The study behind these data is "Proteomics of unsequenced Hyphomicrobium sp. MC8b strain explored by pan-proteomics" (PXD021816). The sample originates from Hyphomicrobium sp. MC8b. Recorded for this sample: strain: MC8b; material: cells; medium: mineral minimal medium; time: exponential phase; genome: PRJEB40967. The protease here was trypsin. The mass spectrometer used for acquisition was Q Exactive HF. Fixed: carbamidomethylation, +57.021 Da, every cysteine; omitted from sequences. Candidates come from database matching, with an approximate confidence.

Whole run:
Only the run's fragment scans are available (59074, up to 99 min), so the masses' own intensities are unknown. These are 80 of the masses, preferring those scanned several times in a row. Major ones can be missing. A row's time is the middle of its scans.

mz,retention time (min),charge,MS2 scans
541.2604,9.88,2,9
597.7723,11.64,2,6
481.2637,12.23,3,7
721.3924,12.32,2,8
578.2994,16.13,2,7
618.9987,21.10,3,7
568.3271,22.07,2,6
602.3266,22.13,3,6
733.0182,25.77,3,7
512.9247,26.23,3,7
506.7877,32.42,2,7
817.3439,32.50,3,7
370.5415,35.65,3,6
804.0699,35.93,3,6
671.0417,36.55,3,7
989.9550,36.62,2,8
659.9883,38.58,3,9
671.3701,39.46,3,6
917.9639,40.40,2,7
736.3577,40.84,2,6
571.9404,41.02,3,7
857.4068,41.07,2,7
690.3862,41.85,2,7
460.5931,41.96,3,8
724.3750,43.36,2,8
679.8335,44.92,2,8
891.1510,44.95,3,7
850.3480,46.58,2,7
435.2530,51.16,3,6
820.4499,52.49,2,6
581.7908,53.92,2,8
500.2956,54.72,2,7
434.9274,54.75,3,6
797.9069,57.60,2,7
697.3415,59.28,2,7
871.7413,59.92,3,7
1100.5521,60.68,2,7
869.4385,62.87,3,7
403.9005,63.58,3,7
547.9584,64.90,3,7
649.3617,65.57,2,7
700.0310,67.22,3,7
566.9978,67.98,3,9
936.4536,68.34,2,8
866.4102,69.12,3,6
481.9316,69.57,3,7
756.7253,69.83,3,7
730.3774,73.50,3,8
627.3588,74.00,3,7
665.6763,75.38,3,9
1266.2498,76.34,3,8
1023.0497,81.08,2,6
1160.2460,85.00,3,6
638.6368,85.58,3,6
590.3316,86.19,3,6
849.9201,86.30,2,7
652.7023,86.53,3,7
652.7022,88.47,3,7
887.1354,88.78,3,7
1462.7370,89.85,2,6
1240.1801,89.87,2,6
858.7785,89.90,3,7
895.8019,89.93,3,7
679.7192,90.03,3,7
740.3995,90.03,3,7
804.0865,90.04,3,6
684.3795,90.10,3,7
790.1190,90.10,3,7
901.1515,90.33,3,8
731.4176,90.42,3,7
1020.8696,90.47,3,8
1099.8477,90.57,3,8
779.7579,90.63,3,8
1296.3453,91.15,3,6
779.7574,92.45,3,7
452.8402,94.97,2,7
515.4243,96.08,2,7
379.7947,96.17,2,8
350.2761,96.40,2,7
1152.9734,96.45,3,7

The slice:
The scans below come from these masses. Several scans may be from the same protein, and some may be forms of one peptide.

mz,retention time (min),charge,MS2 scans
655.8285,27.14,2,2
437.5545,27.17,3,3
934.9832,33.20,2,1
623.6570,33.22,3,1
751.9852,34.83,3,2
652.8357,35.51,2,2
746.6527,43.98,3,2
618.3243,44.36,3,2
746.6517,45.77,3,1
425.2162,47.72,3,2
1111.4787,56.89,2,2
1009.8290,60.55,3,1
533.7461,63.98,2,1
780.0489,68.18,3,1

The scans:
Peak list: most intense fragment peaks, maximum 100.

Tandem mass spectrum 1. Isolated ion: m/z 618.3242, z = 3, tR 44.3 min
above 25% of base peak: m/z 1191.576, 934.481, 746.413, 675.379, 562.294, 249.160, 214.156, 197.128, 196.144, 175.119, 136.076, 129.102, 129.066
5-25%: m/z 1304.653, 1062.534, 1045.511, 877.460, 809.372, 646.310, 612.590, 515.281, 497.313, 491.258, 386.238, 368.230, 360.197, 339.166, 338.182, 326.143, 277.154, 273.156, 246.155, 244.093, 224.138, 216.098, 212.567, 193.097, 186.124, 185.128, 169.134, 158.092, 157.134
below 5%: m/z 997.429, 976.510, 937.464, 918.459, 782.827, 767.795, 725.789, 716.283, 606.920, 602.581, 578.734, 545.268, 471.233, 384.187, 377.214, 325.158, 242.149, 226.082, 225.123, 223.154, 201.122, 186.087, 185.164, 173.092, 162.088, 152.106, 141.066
Peptide: IYSGKLEQGMALANTTR (0.99)
From: a variant or close relative of Elongation factor G (fusA, N0B7G1, Hyphomicrobium denitrificans)
Peak assignments: [(136.076, "imm. Y"), (157.134, "int(AL-CO)"), (158.092, "y1-NH3"), (175.119, "y1"), (185.128, "int(AL)"), (186.087, "int(QG)"), (186.124, "int(GK)"), (216.098, "int(NT)"), (249.160, "a2"), (273.156, "int(SGK)"), (277.154, "b2"), (377.214, "y3"), (386.238, "int(SGKL)"), (491.258, "y4"), (545.268, "y5-NH3"), (562.294, "y5"), (675.379, "y6"), (746.413, "y7"), (877.460, "y8"), (934.481, "y9"), (976.510, "b9"), (1045.511, "y10-NH3"), (1062.534, "y10"), (1191.576, "y11"), (1304.653, "y12")]

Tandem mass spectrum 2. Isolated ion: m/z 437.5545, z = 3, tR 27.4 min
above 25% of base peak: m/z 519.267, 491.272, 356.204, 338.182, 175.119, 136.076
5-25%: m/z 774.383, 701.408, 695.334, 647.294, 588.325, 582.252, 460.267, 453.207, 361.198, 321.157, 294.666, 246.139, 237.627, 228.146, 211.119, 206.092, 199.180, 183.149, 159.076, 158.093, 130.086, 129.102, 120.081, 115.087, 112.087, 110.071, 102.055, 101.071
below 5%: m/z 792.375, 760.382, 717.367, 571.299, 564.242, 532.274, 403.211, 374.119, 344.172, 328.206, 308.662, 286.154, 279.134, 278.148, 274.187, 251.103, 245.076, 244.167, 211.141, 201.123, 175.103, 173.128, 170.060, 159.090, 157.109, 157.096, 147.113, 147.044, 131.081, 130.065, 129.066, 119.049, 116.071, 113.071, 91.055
Peptide: ARQYPIEDYR (0.99)
From: Elongation factor G (fusA, N0B7G1, Hyphomicrobium denitrificans)
Peak assignments: [(101.071, "imm. Q"), (102.055, "imm. E"), (112.087, "imm. R-NH3"), (136.076, "imm. Y"), (157.109, "y1-H2O"), (158.093, "y1-NH3"), (175.119, "y1"), (211.119, "b2-NH3"), (228.146, "b2"), (245.076, "int(ED)"), (308.662, "b5^2"), (321.157, "y2-NH3"), (328.206, "a3"), (338.182, "y2"), (356.204, "b3"), (453.207, "y3"), (491.272, "a4"), (519.267, "b4"), (564.242, "y4-H2O"), (582.252, "y4"), (695.334, "y5"), (774.383, "y6-H2O")]

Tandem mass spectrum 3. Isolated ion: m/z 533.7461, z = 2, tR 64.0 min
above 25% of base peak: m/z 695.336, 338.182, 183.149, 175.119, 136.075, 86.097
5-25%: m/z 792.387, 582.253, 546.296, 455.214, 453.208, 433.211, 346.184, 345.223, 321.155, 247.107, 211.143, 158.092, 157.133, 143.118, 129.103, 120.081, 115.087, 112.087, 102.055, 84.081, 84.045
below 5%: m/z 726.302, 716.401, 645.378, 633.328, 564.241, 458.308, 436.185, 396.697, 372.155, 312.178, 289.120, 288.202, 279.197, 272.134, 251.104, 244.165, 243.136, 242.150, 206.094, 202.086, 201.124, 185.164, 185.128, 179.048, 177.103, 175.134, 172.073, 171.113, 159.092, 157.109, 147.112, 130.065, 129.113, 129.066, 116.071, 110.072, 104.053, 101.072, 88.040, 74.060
Relative to scan 2, this peptide measures about 244.16 Da lighter. Recurring here: scan 2's y1, y2, y3, y4 and y5.
Peptide: [Gln->pyro-Glu]-QYPIEDYR (0.99)
From: Elongation factor G (fusA, N0B7G1, Hyphomicrobium denitrificans)
Peak assignments: [(84.045, "a1"), (86.097, "imm. L/I"), (88.040, "imm. D"), (101.072, "imm. Q"), (102.055, "imm. E"), (112.087, "imm. R-NH3"), (129.113, "imm. R"), (136.075, "imm. Y"), (157.109, "y1-H2O"), (158.092, "y1-NH3"), (175.119, "y1"), (183.149, "int(PI-CO)"), (211.143, "int(PI)"), (243.136, "int(IE)"), (247.107, "a2"), (321.155, "y2-NH3"), (338.182, "y2"), (372.155, "b3"), (396.697, "y6^2"), (436.185, "y3-NH3"), (453.208, "y3"), (455.214, "int(PIED)"), (564.241, "y4-H2O"), (582.253, "y4"), (695.336, "y5"), (792.387, "y6")]
Likely co-fragmented peptide: AINGNGIVAAAVLSGNR (3+), giving b2 185.128, y3 346.184, y4 433.211, y5 546.296, y7 716.401

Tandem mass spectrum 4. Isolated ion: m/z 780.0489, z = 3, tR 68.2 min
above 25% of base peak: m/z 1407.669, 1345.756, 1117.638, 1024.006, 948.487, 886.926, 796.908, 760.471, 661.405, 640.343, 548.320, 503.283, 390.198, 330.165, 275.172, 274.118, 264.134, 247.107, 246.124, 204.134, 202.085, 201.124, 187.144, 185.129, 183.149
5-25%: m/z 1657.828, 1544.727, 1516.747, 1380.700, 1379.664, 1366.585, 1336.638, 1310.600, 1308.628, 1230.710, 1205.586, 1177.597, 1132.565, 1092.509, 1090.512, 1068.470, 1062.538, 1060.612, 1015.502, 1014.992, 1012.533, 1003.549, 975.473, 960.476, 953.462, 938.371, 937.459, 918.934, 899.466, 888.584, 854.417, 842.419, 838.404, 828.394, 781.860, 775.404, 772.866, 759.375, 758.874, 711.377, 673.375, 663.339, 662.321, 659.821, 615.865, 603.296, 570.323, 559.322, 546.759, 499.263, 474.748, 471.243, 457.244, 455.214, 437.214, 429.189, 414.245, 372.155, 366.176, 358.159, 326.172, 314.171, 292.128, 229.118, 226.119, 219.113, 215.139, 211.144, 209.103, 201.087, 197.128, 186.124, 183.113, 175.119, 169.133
Peptide: QYPIEDYRNFGIMAHIDAGK (0.99)
From: Elongation factor G (fusA, N0B7G1, Hyphomicrobium denitrificans)
Peak assignments: [(186.124, "y2-H2O"), (204.134, "y2"), (264.134, "a2"), (274.118, "b2-H2O"), (275.172, "y3"), (292.128, "b2"), (358.159, "int(IED)"), (366.176, "int(HID)"), (372.155, "b3-NH3"), (390.198, "y4"), (437.214, "int(AHID)"), (455.214, "int(PIED)"), (503.283, "y5"), (640.343, "y6"), (711.377, "y7"), (796.908, "y14^2"), (842.419, "y8"), (854.417, "y15^2"), (918.934, "y16^2"), (975.473, "y17^2"), (1012.533, "y10"), (1014.992, "y18-H2O^2"), (1015.502, "y18-NH3^2"), (1024.006, "y18^2")]

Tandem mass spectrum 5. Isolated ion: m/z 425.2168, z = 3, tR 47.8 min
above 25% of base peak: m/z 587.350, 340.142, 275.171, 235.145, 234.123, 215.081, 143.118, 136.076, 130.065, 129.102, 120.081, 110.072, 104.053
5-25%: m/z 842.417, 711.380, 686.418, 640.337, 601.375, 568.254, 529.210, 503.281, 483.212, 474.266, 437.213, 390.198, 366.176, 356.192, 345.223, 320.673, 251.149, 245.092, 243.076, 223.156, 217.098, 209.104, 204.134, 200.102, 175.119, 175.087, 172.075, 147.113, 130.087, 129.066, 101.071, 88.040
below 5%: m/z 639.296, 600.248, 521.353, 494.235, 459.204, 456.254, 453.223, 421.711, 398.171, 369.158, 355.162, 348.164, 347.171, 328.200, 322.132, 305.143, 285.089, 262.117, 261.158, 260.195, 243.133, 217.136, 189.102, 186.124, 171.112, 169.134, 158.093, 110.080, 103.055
Against scan 4, this peptide measures about 1064.50 Da lighter. Recurring here: that scan's y2, y3, y4, y5, y6, y7 and y8.
Peptide: NFGIMAHIDAGK (0.99)
From: Elongation factor G (fusA, N0B7G1, Hyphomicrobium denitrificans)
Peak assignments: [(88.040, "imm. D"), (101.071, "int(AG-CO)"), (104.053, "imm. M"), (110.072, "imm. H"), (120.081, "imm. F"), (129.066, "int(AG)"), (129.102, "y1-H2O"), (130.087, "y1-NH3"), (143.118, "int(GI-CO)"), (147.113, "y1"), (171.112, "int(GI)"), (186.124, "y2-H2O"), (204.134, "y2"), (209.104, "int(AH)"), (223.156, "int(HI-CO)"), (234.123, "a2"), (245.092, "b2-NH3"), (251.149, "int(HI)"), (262.117, "b2"), (275.171, "y3"), (320.673, "y6^2"), (340.142, "int(MAH)"), (356.192, "y7^2"), (366.176, "int(HID)"), (390.198, "y4"), (421.711, "y8^2"), (437.213, "int(AHID)"), (453.223, "int(IMAH)"), (503.281, "y5"), (640.337, "y6"), (711.380, "y7"), (842.417, "y8")]

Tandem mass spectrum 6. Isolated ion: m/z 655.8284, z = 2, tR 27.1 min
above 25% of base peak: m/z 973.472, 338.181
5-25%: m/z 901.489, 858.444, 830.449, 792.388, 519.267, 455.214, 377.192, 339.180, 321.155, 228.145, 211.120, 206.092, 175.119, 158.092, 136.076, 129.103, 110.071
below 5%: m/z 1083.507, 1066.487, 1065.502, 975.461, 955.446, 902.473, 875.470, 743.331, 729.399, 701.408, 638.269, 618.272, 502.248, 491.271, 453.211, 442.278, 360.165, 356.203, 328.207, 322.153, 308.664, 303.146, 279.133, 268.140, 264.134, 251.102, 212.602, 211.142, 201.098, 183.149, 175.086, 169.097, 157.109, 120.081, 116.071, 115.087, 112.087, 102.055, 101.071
The same neutral mass as scan 2, in a different charge state and at about the same time. Recurring here: that scan's b2, b3, b4, b5^2, y1, y2 and y3.
Peptide: ARQYPIEDYR (0.99)
From: Elongation factor G (fusA, N0B7G1, Hyphomicrobium denitrificans)
Peak assignments: [(101.071, "imm. Q"), (102.055, "imm. E"), (112.087, "imm. R-NH3"), (136.076, "imm. Y"), (157.109, "y1-H2O"), (158.092, "y1-NH3"), (175.119, "y1"), (183.149, "int(PI-CO)"), (211.120, "b2-NH3"), (211.142, "int(PI)"), (228.145, "b2"), (308.664, "b5^2"), (321.155, "y2-NH3"), (328.207, "a3"), (338.181, "y2"), (339.180, "b3-NH3"), (356.203, "b3"), (453.211, "y3"), (455.214, "int(PIED)"), (491.271, "a4"), (519.267, "b4"), (618.272, "int(PIEDY)"), (701.408, "a6"), (729.399, "b6"), (792.388, "y6"), (830.449, "a7"), (858.444, "b7"), (955.446, "y7"), (973.472, "b8"), (1065.502, "y8-H2O"), (1066.487, "y8-NH3"), (1083.507, "y8")]

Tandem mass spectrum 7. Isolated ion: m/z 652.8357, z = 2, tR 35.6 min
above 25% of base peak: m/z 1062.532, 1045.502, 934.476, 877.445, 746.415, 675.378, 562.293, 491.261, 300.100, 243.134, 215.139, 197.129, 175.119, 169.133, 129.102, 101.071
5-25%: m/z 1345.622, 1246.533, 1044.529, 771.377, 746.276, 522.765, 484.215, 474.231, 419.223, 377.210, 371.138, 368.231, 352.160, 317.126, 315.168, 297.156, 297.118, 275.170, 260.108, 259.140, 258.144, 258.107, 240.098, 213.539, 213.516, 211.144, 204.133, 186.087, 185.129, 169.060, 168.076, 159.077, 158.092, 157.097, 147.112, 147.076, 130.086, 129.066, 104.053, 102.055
Relative to scan 1, the neutral mass is about 548.29 Da lighter. The peaks in common include scan 1's y3, y4, y5, y6, y7, y8, y9 and y10.
Peptide: LEQGMALANTTR (0.99)
From: a variant or close relative of Elongation factor G (fusA, N0B7G1, Hyphomicrobium denitrificans)
Peak assignments: [(101.071, "imm. Q"), (102.055, "imm. E"), (104.053, "imm. M"), (158.092, "y1-NH3"), (175.119, "y1"), (185.129, "int(AL)"), (186.087, "int(QG)"), (215.139, "a2"), (240.098, "int(EQ-H2O)"), (243.134, "b2"), (258.107, "int(EQ)"), (259.140, "y2-NH3"), (260.108, "int(GMA)"), (317.126, "int(QGM)"), (377.210, "y3"), (474.231, "y4-NH3"), (491.261, "y4"), (522.765, "y10-H2O^2"), (562.293, "y5"), (675.378, "y6"), (746.415, "y7"), (877.445, "y8"), (934.476, "y9"), (1044.529, "y10-H2O"), (1045.502, "y10-NH3"), (1062.532, "y10")]

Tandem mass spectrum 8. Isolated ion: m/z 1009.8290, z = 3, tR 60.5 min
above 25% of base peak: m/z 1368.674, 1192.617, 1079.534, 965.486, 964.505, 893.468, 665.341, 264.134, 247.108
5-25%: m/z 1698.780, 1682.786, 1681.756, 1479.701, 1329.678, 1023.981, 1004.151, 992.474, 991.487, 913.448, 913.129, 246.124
Relative to scan 4, the neutral mass is about 689.34 Da heavier. Shifted by that mass: scan 4's y2 to 893.468 (y8 here), y3 to 964.505 (y9 here), y4 to 1079.534 (y10 here), y5 to 1192.617 (y11 here), y6 to 1329.678 (y12 here).
Peptide: QYPIEDYRNFGIMAHIDAGKTTTTER (0.60)
From: Elongation factor G (fusA, N0B7G1, Hyphomicrobium denitrificans), if the peptide is right
Peak assignments: [(264.134, "a2"), (665.341, "y12^2"), (893.468, "y8"), (964.505, "y9"), (1004.151, "precursor-NH3^3"), (1023.981, "b17-NH3^2"), (1079.534, "y10"), (1192.617, "y11"), (1329.678, "y12"), (1368.674, "y24^2"), (1479.701, "b12-NH3"), (1681.756, "b14-NH3"), (1698.780, "b14")]

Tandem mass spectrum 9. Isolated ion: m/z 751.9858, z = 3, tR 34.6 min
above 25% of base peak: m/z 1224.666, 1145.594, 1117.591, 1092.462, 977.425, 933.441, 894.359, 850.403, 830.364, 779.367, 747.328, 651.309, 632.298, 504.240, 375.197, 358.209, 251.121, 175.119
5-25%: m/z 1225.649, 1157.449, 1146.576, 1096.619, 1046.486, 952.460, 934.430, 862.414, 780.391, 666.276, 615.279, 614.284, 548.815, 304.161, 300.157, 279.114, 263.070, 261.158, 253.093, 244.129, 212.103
Peptide: IGEVHDGAATM[Oxidation]DFM[Oxidation]DQEAER (0.99)
From: Elongation factor G (fusA, N0B7G1, Hyphomicrobium denitrificans)
Peak assignments: [(175.119, "y1"), (244.129, "int(AAT)"), (253.093, "int(HD)"), (263.070, "int(M[Oxidation]D)"), (300.157, "b3"), (304.161, "y2"), (375.197, "y3"), (504.240, "y4"), (614.284, "y5-H2O"), (632.298, "y5"), (651.309, "b6"), (747.328, "y6"), (779.367, "b8"), (830.364, "y7-CH4SO"), (850.403, "b9"), (894.359, "y7"), (933.441, "b10-H2O"), (977.425, "y8-CH4SO"), (1092.462, "y9-CH4SO")]

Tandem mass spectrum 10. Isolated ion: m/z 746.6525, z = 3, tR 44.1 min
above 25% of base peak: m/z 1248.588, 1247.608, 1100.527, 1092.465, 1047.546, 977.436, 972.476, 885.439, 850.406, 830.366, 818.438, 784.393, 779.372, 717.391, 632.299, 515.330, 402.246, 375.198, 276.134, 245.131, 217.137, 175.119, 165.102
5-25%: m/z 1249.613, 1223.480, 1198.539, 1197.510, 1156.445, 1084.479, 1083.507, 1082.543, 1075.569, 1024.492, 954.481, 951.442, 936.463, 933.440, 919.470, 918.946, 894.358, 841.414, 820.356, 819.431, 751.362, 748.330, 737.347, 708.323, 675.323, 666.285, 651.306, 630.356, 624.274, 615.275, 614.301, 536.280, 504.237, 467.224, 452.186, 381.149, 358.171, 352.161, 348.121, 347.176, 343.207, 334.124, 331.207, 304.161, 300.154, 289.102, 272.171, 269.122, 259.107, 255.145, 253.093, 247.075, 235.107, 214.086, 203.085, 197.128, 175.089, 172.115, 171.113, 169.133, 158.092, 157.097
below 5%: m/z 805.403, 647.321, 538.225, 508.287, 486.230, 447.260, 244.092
Compared with scan 9, the neutral mass is about 16.00 Da lighter. The peaks in common include that scan's b8, b9, y1, y2, y3, y4, y5 and y7.
Peptide: IGEVHDGAATMDFM[Oxidation]DQEAER (0.99)
From: Elongation factor G (fusA, N0B7G1, Hyphomicrobium denitrificans)
Peak assignments: [(158.092, "y1-NH3"), (171.113, "b2"), (175.119, "y1"), (244.092, "int(DGA)"), (300.154, "b3"), (304.161, "y2"), (348.121, "int(TMD)"), (352.161, "int(VHD)"), (358.171, "y3-NH3"), (375.198, "y3"), (381.149, "int(HDGA)"), (467.224, "b10-H2O^2"), (486.230, "y4-H2O"), (504.237, "y4"), (508.287, "a5"), (536.280, "b5"), (614.301, "y5-H2O"), (615.275, "y5-NH3"), (632.299, "y5"), (651.306, "b6"), (708.323, "b7"), (779.372, "b8"), (830.366, "y7-CH4SO"), (850.406, "b9"), (894.358, "y7"), (933.440, "b10-H2O"), (951.442, "b10"), (1156.445, "y9"), (1197.510, "b12")]

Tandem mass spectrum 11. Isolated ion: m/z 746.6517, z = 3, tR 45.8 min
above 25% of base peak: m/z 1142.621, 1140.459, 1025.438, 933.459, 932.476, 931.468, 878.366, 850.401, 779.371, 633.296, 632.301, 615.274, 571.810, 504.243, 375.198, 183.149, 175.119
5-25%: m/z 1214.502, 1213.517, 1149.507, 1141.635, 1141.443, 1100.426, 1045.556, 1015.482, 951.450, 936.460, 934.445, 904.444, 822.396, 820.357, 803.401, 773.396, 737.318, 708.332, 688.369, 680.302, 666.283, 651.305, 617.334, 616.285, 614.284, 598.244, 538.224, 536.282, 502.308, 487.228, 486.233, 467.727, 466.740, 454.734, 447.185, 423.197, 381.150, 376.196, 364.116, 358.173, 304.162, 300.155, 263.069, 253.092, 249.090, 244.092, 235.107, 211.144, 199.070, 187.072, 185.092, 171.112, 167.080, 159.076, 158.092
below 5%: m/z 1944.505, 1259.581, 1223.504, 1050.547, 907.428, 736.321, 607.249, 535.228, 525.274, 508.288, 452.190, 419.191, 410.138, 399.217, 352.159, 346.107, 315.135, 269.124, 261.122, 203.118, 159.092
The same precursor as scan 10, but 2 min later. A modification may sit on another residue here, which would move the fragments between the two sites. Shared peaks include scan 10's b8, b9, b10, y1, y2, y3, y4 and y5.
Peptide: IGEVHDGAATM[Oxidation]DFMDQEAER (0.99)
From: Elongation factor G (fusA, N0B7G1, Hyphomicrobium denitrificans)
Peak assignments: [(158.092, "y1-NH3"), (159.076, "int(GE-CO)"), (171.112, "b2"), (175.119, "y1"), (187.072, "int(GE)"), (244.092, "int(DQ)"), (249.090, "int(TM[Oxidation])"), (253.092, "int(HD)"), (263.069, "int(M[Oxidation]D)"), (300.155, "b3"), (304.162, "y2"), (346.107, "int(TM[Oxidation]D-H2O)"), (352.159, "int(VHD)"), (358.173, "y3-NH3"), (364.116, "int(TM[Oxidation]D)"), (375.198, "y3"), (381.150, "int(HDGA)"), (399.217, "b4"), (410.138, "int(M[Oxidation]DF)"), (423.197, "int(GEVH)"), (486.233, "y4-H2O"), (504.243, "y4"), (508.288, "a5"), (536.282, "b5"), (598.244, "b12-H2O^2"), (614.284, "y5-H2O"), (615.274, "y5-NH3"), (632.301, "y5"), (633.296, "b6-H2O"), (651.305, "b6"), (708.332, "b7"), (737.318, "b14-H2O^2"), (779.371, "b8"), (850.401, "b9"), (878.366, "y7"), (951.450, "b10"), (1025.438, "y8"), (1140.459, "y9"), (1149.507, "b12-CH4SO"), (1213.517, "b12"), (1223.504, "y10-CH4SO")]

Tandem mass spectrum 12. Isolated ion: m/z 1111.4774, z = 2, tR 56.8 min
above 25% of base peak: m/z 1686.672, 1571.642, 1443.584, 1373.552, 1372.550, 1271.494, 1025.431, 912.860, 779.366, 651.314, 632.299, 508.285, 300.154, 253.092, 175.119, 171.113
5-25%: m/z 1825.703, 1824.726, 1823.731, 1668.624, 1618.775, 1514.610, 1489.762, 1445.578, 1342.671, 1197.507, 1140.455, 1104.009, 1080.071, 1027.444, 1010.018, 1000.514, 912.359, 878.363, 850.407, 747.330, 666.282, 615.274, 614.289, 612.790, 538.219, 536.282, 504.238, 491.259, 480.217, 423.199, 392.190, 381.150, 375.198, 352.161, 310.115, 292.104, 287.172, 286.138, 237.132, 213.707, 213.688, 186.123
Compared with scan 11, this peptide measures about 15.99 Da lighter. Recurring here: that scan's b9, y1, y3, y4, y5, y7, y8 and y9. Moved by the same mass: that scan's b12 to 1197.507.
Peptide: IGEVHDGAATMDFMDQEAER (0.99)
From: Elongation factor G (fusA, N0B7G1, Hyphomicrobium denitrificans)
Peak assignments: [(171.113, "b2"), (175.119, "y1"), (237.132, "int(VH)"), (253.092, "int(HD)"), (286.138, "int(GEV)"), (300.154, "b3"), (310.115, "int(HDG)"), (352.161, "int(VHD)"), (375.198, "y3"), (381.150, "int(HDGA)"), (423.199, "int(GEVH)"), (504.238, "y4"), (508.285, "a5"), (536.282, "b5"), (614.289, "y5-H2O"), (615.274, "y5-NH3"), (632.299, "y5"), (651.314, "b6"), (747.330, "y6"), (779.366, "b8"), (850.407, "b9"), (878.363, "y7"), (912.359, "y16^2"), (912.860, "y16^2 M+1"), (1025.431, "y8"), (1140.455, "y9"), (1197.507, "b12"), (1271.494, "y10"), (1372.550, "y11"), (1373.552, "y11 M+1"), (1443.584, "y12"), (1514.610, "y13"), (1571.642, "y14"), (1686.672, "y15"), (1823.731, "y16")]

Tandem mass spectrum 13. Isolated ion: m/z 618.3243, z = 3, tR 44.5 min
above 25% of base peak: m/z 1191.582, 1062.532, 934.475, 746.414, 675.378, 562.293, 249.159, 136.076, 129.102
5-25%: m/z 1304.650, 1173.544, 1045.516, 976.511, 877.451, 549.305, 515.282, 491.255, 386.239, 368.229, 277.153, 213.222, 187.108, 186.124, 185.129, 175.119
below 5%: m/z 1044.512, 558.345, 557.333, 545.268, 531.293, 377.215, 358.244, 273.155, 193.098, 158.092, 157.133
Same precursor as scan 1 and at about the same time. Shared peaks include scan 1's y5, y6, y7, y8, y9, y10, y11 and y12.
Peptide: IYSGKLEQGMALANTTR (0.99)
From: a variant or close relative of Elongation factor G (fusA, N0B7G1, Hyphomicrobium denitrificans)
Peak assignments: [(136.076, "imm. Y"), (157.133, "int(AL-CO)"), (158.092, "y1-NH3"), (175.119, "y1"), (185.129, "int(AL)"), (186.124, "int(GK)"), (249.159, "a2"), (273.155, "int(SGK)"), (277.153, "b2"), (377.215, "y3"), (386.239, "int(SGKL)"), (491.255, "y4"), (531.293, "b5-H2O"), (545.268, "y5-NH3"), (549.305, "b5"), (562.293, "y5"), (675.378, "y6"), (746.414, "y7"), (877.451, "y8"), (934.475, "y9"), (976.511, "b9"), (1044.512, "y10-H2O"), (1045.516, "y10-NH3"), (1062.532, "y10"), (1191.582, "y11"), (1304.650, "y12")]

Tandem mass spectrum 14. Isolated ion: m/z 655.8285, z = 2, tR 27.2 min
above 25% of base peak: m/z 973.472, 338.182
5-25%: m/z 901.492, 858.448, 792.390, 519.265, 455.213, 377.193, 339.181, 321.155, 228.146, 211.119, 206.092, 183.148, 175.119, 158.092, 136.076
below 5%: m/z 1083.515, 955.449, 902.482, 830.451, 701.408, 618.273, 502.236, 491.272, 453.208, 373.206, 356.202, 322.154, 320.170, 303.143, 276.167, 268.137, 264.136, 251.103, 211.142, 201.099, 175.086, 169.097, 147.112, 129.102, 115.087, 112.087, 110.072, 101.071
Same precursor as scan 6 and at about the same time. Recurring here: scan 6's b7, b8, y1, y2, y3, y6, y7 and y8.
Peptide: ARQYPIEDYR (0.99)
From: Elongation factor G (fusA, N0B7G1, Hyphomicrobium denitrificans)
Peak assignments: [(101.071, "imm. Q"), (112.087, "imm. R-NH3"), (136.076, "imm. Y"), (158.092, "y1-NH3"), (175.119, "y1"), (183.148, "int(PI-CO)"), (211.119, "b2-NH3"), (211.142, "int(PI)"), (228.146, "b2"), (320.170, "y2-H2O"), (321.155, "y2-NH3"), (338.182, "y2"), (339.181, "b3-NH3"), (356.202, "b3"), (453.208, "y3"), (455.213, "int(PIED)"), (491.272, "a4"), (502.236, "b4-NH3"), (519.265, "b4"), (618.273, "int(PIEDY)"), (792.390, "y6"), (830.451, "a7"), (858.448, "b7"), (955.449, "y7"), (973.472, "b8"), (1083.515, "y8")]

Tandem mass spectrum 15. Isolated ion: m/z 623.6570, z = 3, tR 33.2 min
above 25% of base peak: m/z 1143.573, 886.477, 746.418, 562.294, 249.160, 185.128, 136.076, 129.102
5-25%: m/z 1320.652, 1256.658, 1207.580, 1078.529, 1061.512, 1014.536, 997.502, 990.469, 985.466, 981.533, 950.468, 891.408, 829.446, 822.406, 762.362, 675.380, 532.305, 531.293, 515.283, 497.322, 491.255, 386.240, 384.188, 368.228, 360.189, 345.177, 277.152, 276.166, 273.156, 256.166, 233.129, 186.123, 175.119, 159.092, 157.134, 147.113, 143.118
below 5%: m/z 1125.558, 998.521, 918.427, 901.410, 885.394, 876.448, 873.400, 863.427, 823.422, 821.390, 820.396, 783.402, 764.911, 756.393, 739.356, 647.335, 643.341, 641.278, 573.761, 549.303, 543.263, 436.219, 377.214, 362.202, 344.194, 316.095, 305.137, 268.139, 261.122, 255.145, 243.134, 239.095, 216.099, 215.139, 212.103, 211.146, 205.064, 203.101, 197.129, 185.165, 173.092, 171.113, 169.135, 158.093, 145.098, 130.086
Relative to scan 13, the neutral mass is about 16.00 Da heavier. The peaks in common include scan 13's b2, b5, y1, y3, y4, y5, y6 and y7. Shifted by that mass: that scan's y9 to 950.468, y10 to 1078.529, y11 to 1207.580, y12 to 1320.652.
Peptide: IYSGKLEQGM[Oxidation]ALANTTR (0.99)
From: a variant or close relative of Elongation factor G (fusA, N0B7G1, Hyphomicrobium denitrificans)
Peak assignments: [(136.076, "imm. Y"), (157.134, "int(AL-CO)"), (158.093, "y1-NH3"), (175.119, "y1"), (185.128, "int(AL)"), (186.123, "int(GK)"), (203.101, "int(TT)"), (205.064, "int(GM[Oxidation])"), (215.139, "int(LE-CO)"), (216.099, "int(NT)"), (243.134, "int(LE)"), (249.160, "a2"), (255.145, "int(SGK-H2O)"), (256.166, "int(ALA)"), (273.156, "int(SGK)"), (276.166, "y2"), (277.152, "b2"), (360.189, "y3-NH3"), (377.214, "y3"), (386.240, "int(SGKL)"), (436.219, "int(YSGK)"), (491.255, "y4"), (531.293, "b5-H2O"), (549.303, "b5"), (562.294, "y5"), (675.380, "y6"), (746.418, "y7"), (829.446, "y8-CH4SO"), (886.477, "y9-CH4SO"), (950.468, "y9"), (1014.536, "y10-CH4SO"), (1061.512, "y10-NH3"), (1078.529, "y10"), (1143.573, "y11-CH4SO"), (1207.580, "y11"), (1256.658, "y12-CH4SO"), (1320.652, "y12")]

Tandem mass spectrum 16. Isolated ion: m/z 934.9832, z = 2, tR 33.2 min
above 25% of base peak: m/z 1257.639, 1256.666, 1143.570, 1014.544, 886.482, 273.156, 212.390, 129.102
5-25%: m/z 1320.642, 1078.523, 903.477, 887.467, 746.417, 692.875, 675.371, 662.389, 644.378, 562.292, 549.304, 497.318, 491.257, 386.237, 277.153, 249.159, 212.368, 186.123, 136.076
The same neutral mass as scan 15, in a different charge state and at about the same time. The peaks in common include scan 15's b2, b5, y4, y5, y6, y7, y10 and y12.
Peptide: IYSGKLEQGM[Oxidation]ALANTTR (0.99)
From: a variant or close relative of Elongation factor G (fusA, N0B7G1, Hyphomicrobium denitrificans)
Peak assignments: [(136.076, "imm. Y"), (249.159, "a2"), (273.156, "int(SGK)"), (277.153, "b2"), (386.237, "int(SGKL)"), (491.257, "y4"), (549.304, "b5"), (562.292, "y5"), (644.378, "b6-H2O"), (662.389, "b6"), (675.371, "y6"), (746.417, "y7"), (1078.523, "y10"), (1143.570, "y11-CH4SO"), (1320.642, "y12")]

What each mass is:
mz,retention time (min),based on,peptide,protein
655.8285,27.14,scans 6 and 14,ARQYPIEDYR,fusA
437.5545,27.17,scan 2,ARQYPIEDYR,fusA
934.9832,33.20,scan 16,IYSGKLEQGM[Oxidation]ALANTTR,a variant or close relative of fusA
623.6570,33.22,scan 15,IYSGKLEQGM[Oxidation]ALANTTR,a variant or close relative of fusA
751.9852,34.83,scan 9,IGEVHDGAATM[Oxidation]DFM[Oxidation]DQEAER,fusA
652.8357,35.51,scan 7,LEQGMALANTTR,a variant or close relative of fusA
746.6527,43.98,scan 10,IGEVHDGAATMDFM[Oxidation]DQEAER,fusA
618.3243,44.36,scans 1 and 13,IYSGKLEQGMALANTTR,a variant or close relative of fusA
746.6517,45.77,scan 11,IGEVHDGAATM[Oxidation]DFMDQEAER,fusA
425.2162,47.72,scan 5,NFGIMAHIDAGK,fusA
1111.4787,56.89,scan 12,IGEVHDGAATMDFMDQEAER,fusA
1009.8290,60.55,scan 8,QYPIEDYRNFGIMAHIDAGKTTTTER (uncertain),"fusA, if the peptide is right"
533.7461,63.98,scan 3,[Gln->pyro-Glu]-QYPIEDYR,fusA
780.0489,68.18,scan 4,QYPIEDYRNFGIMAHIDAGK,fusA

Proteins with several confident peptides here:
- Scans 1, 2, 3, 4, 5, 6, 7, 9, 10, 11, 12, 13, 14, 15 and 16: 7 peptides of Elongation factor G (fusA, N0B7G1, Hyphomicrobium denitrificans) or of its close relatives. Scan 8 may belong here too.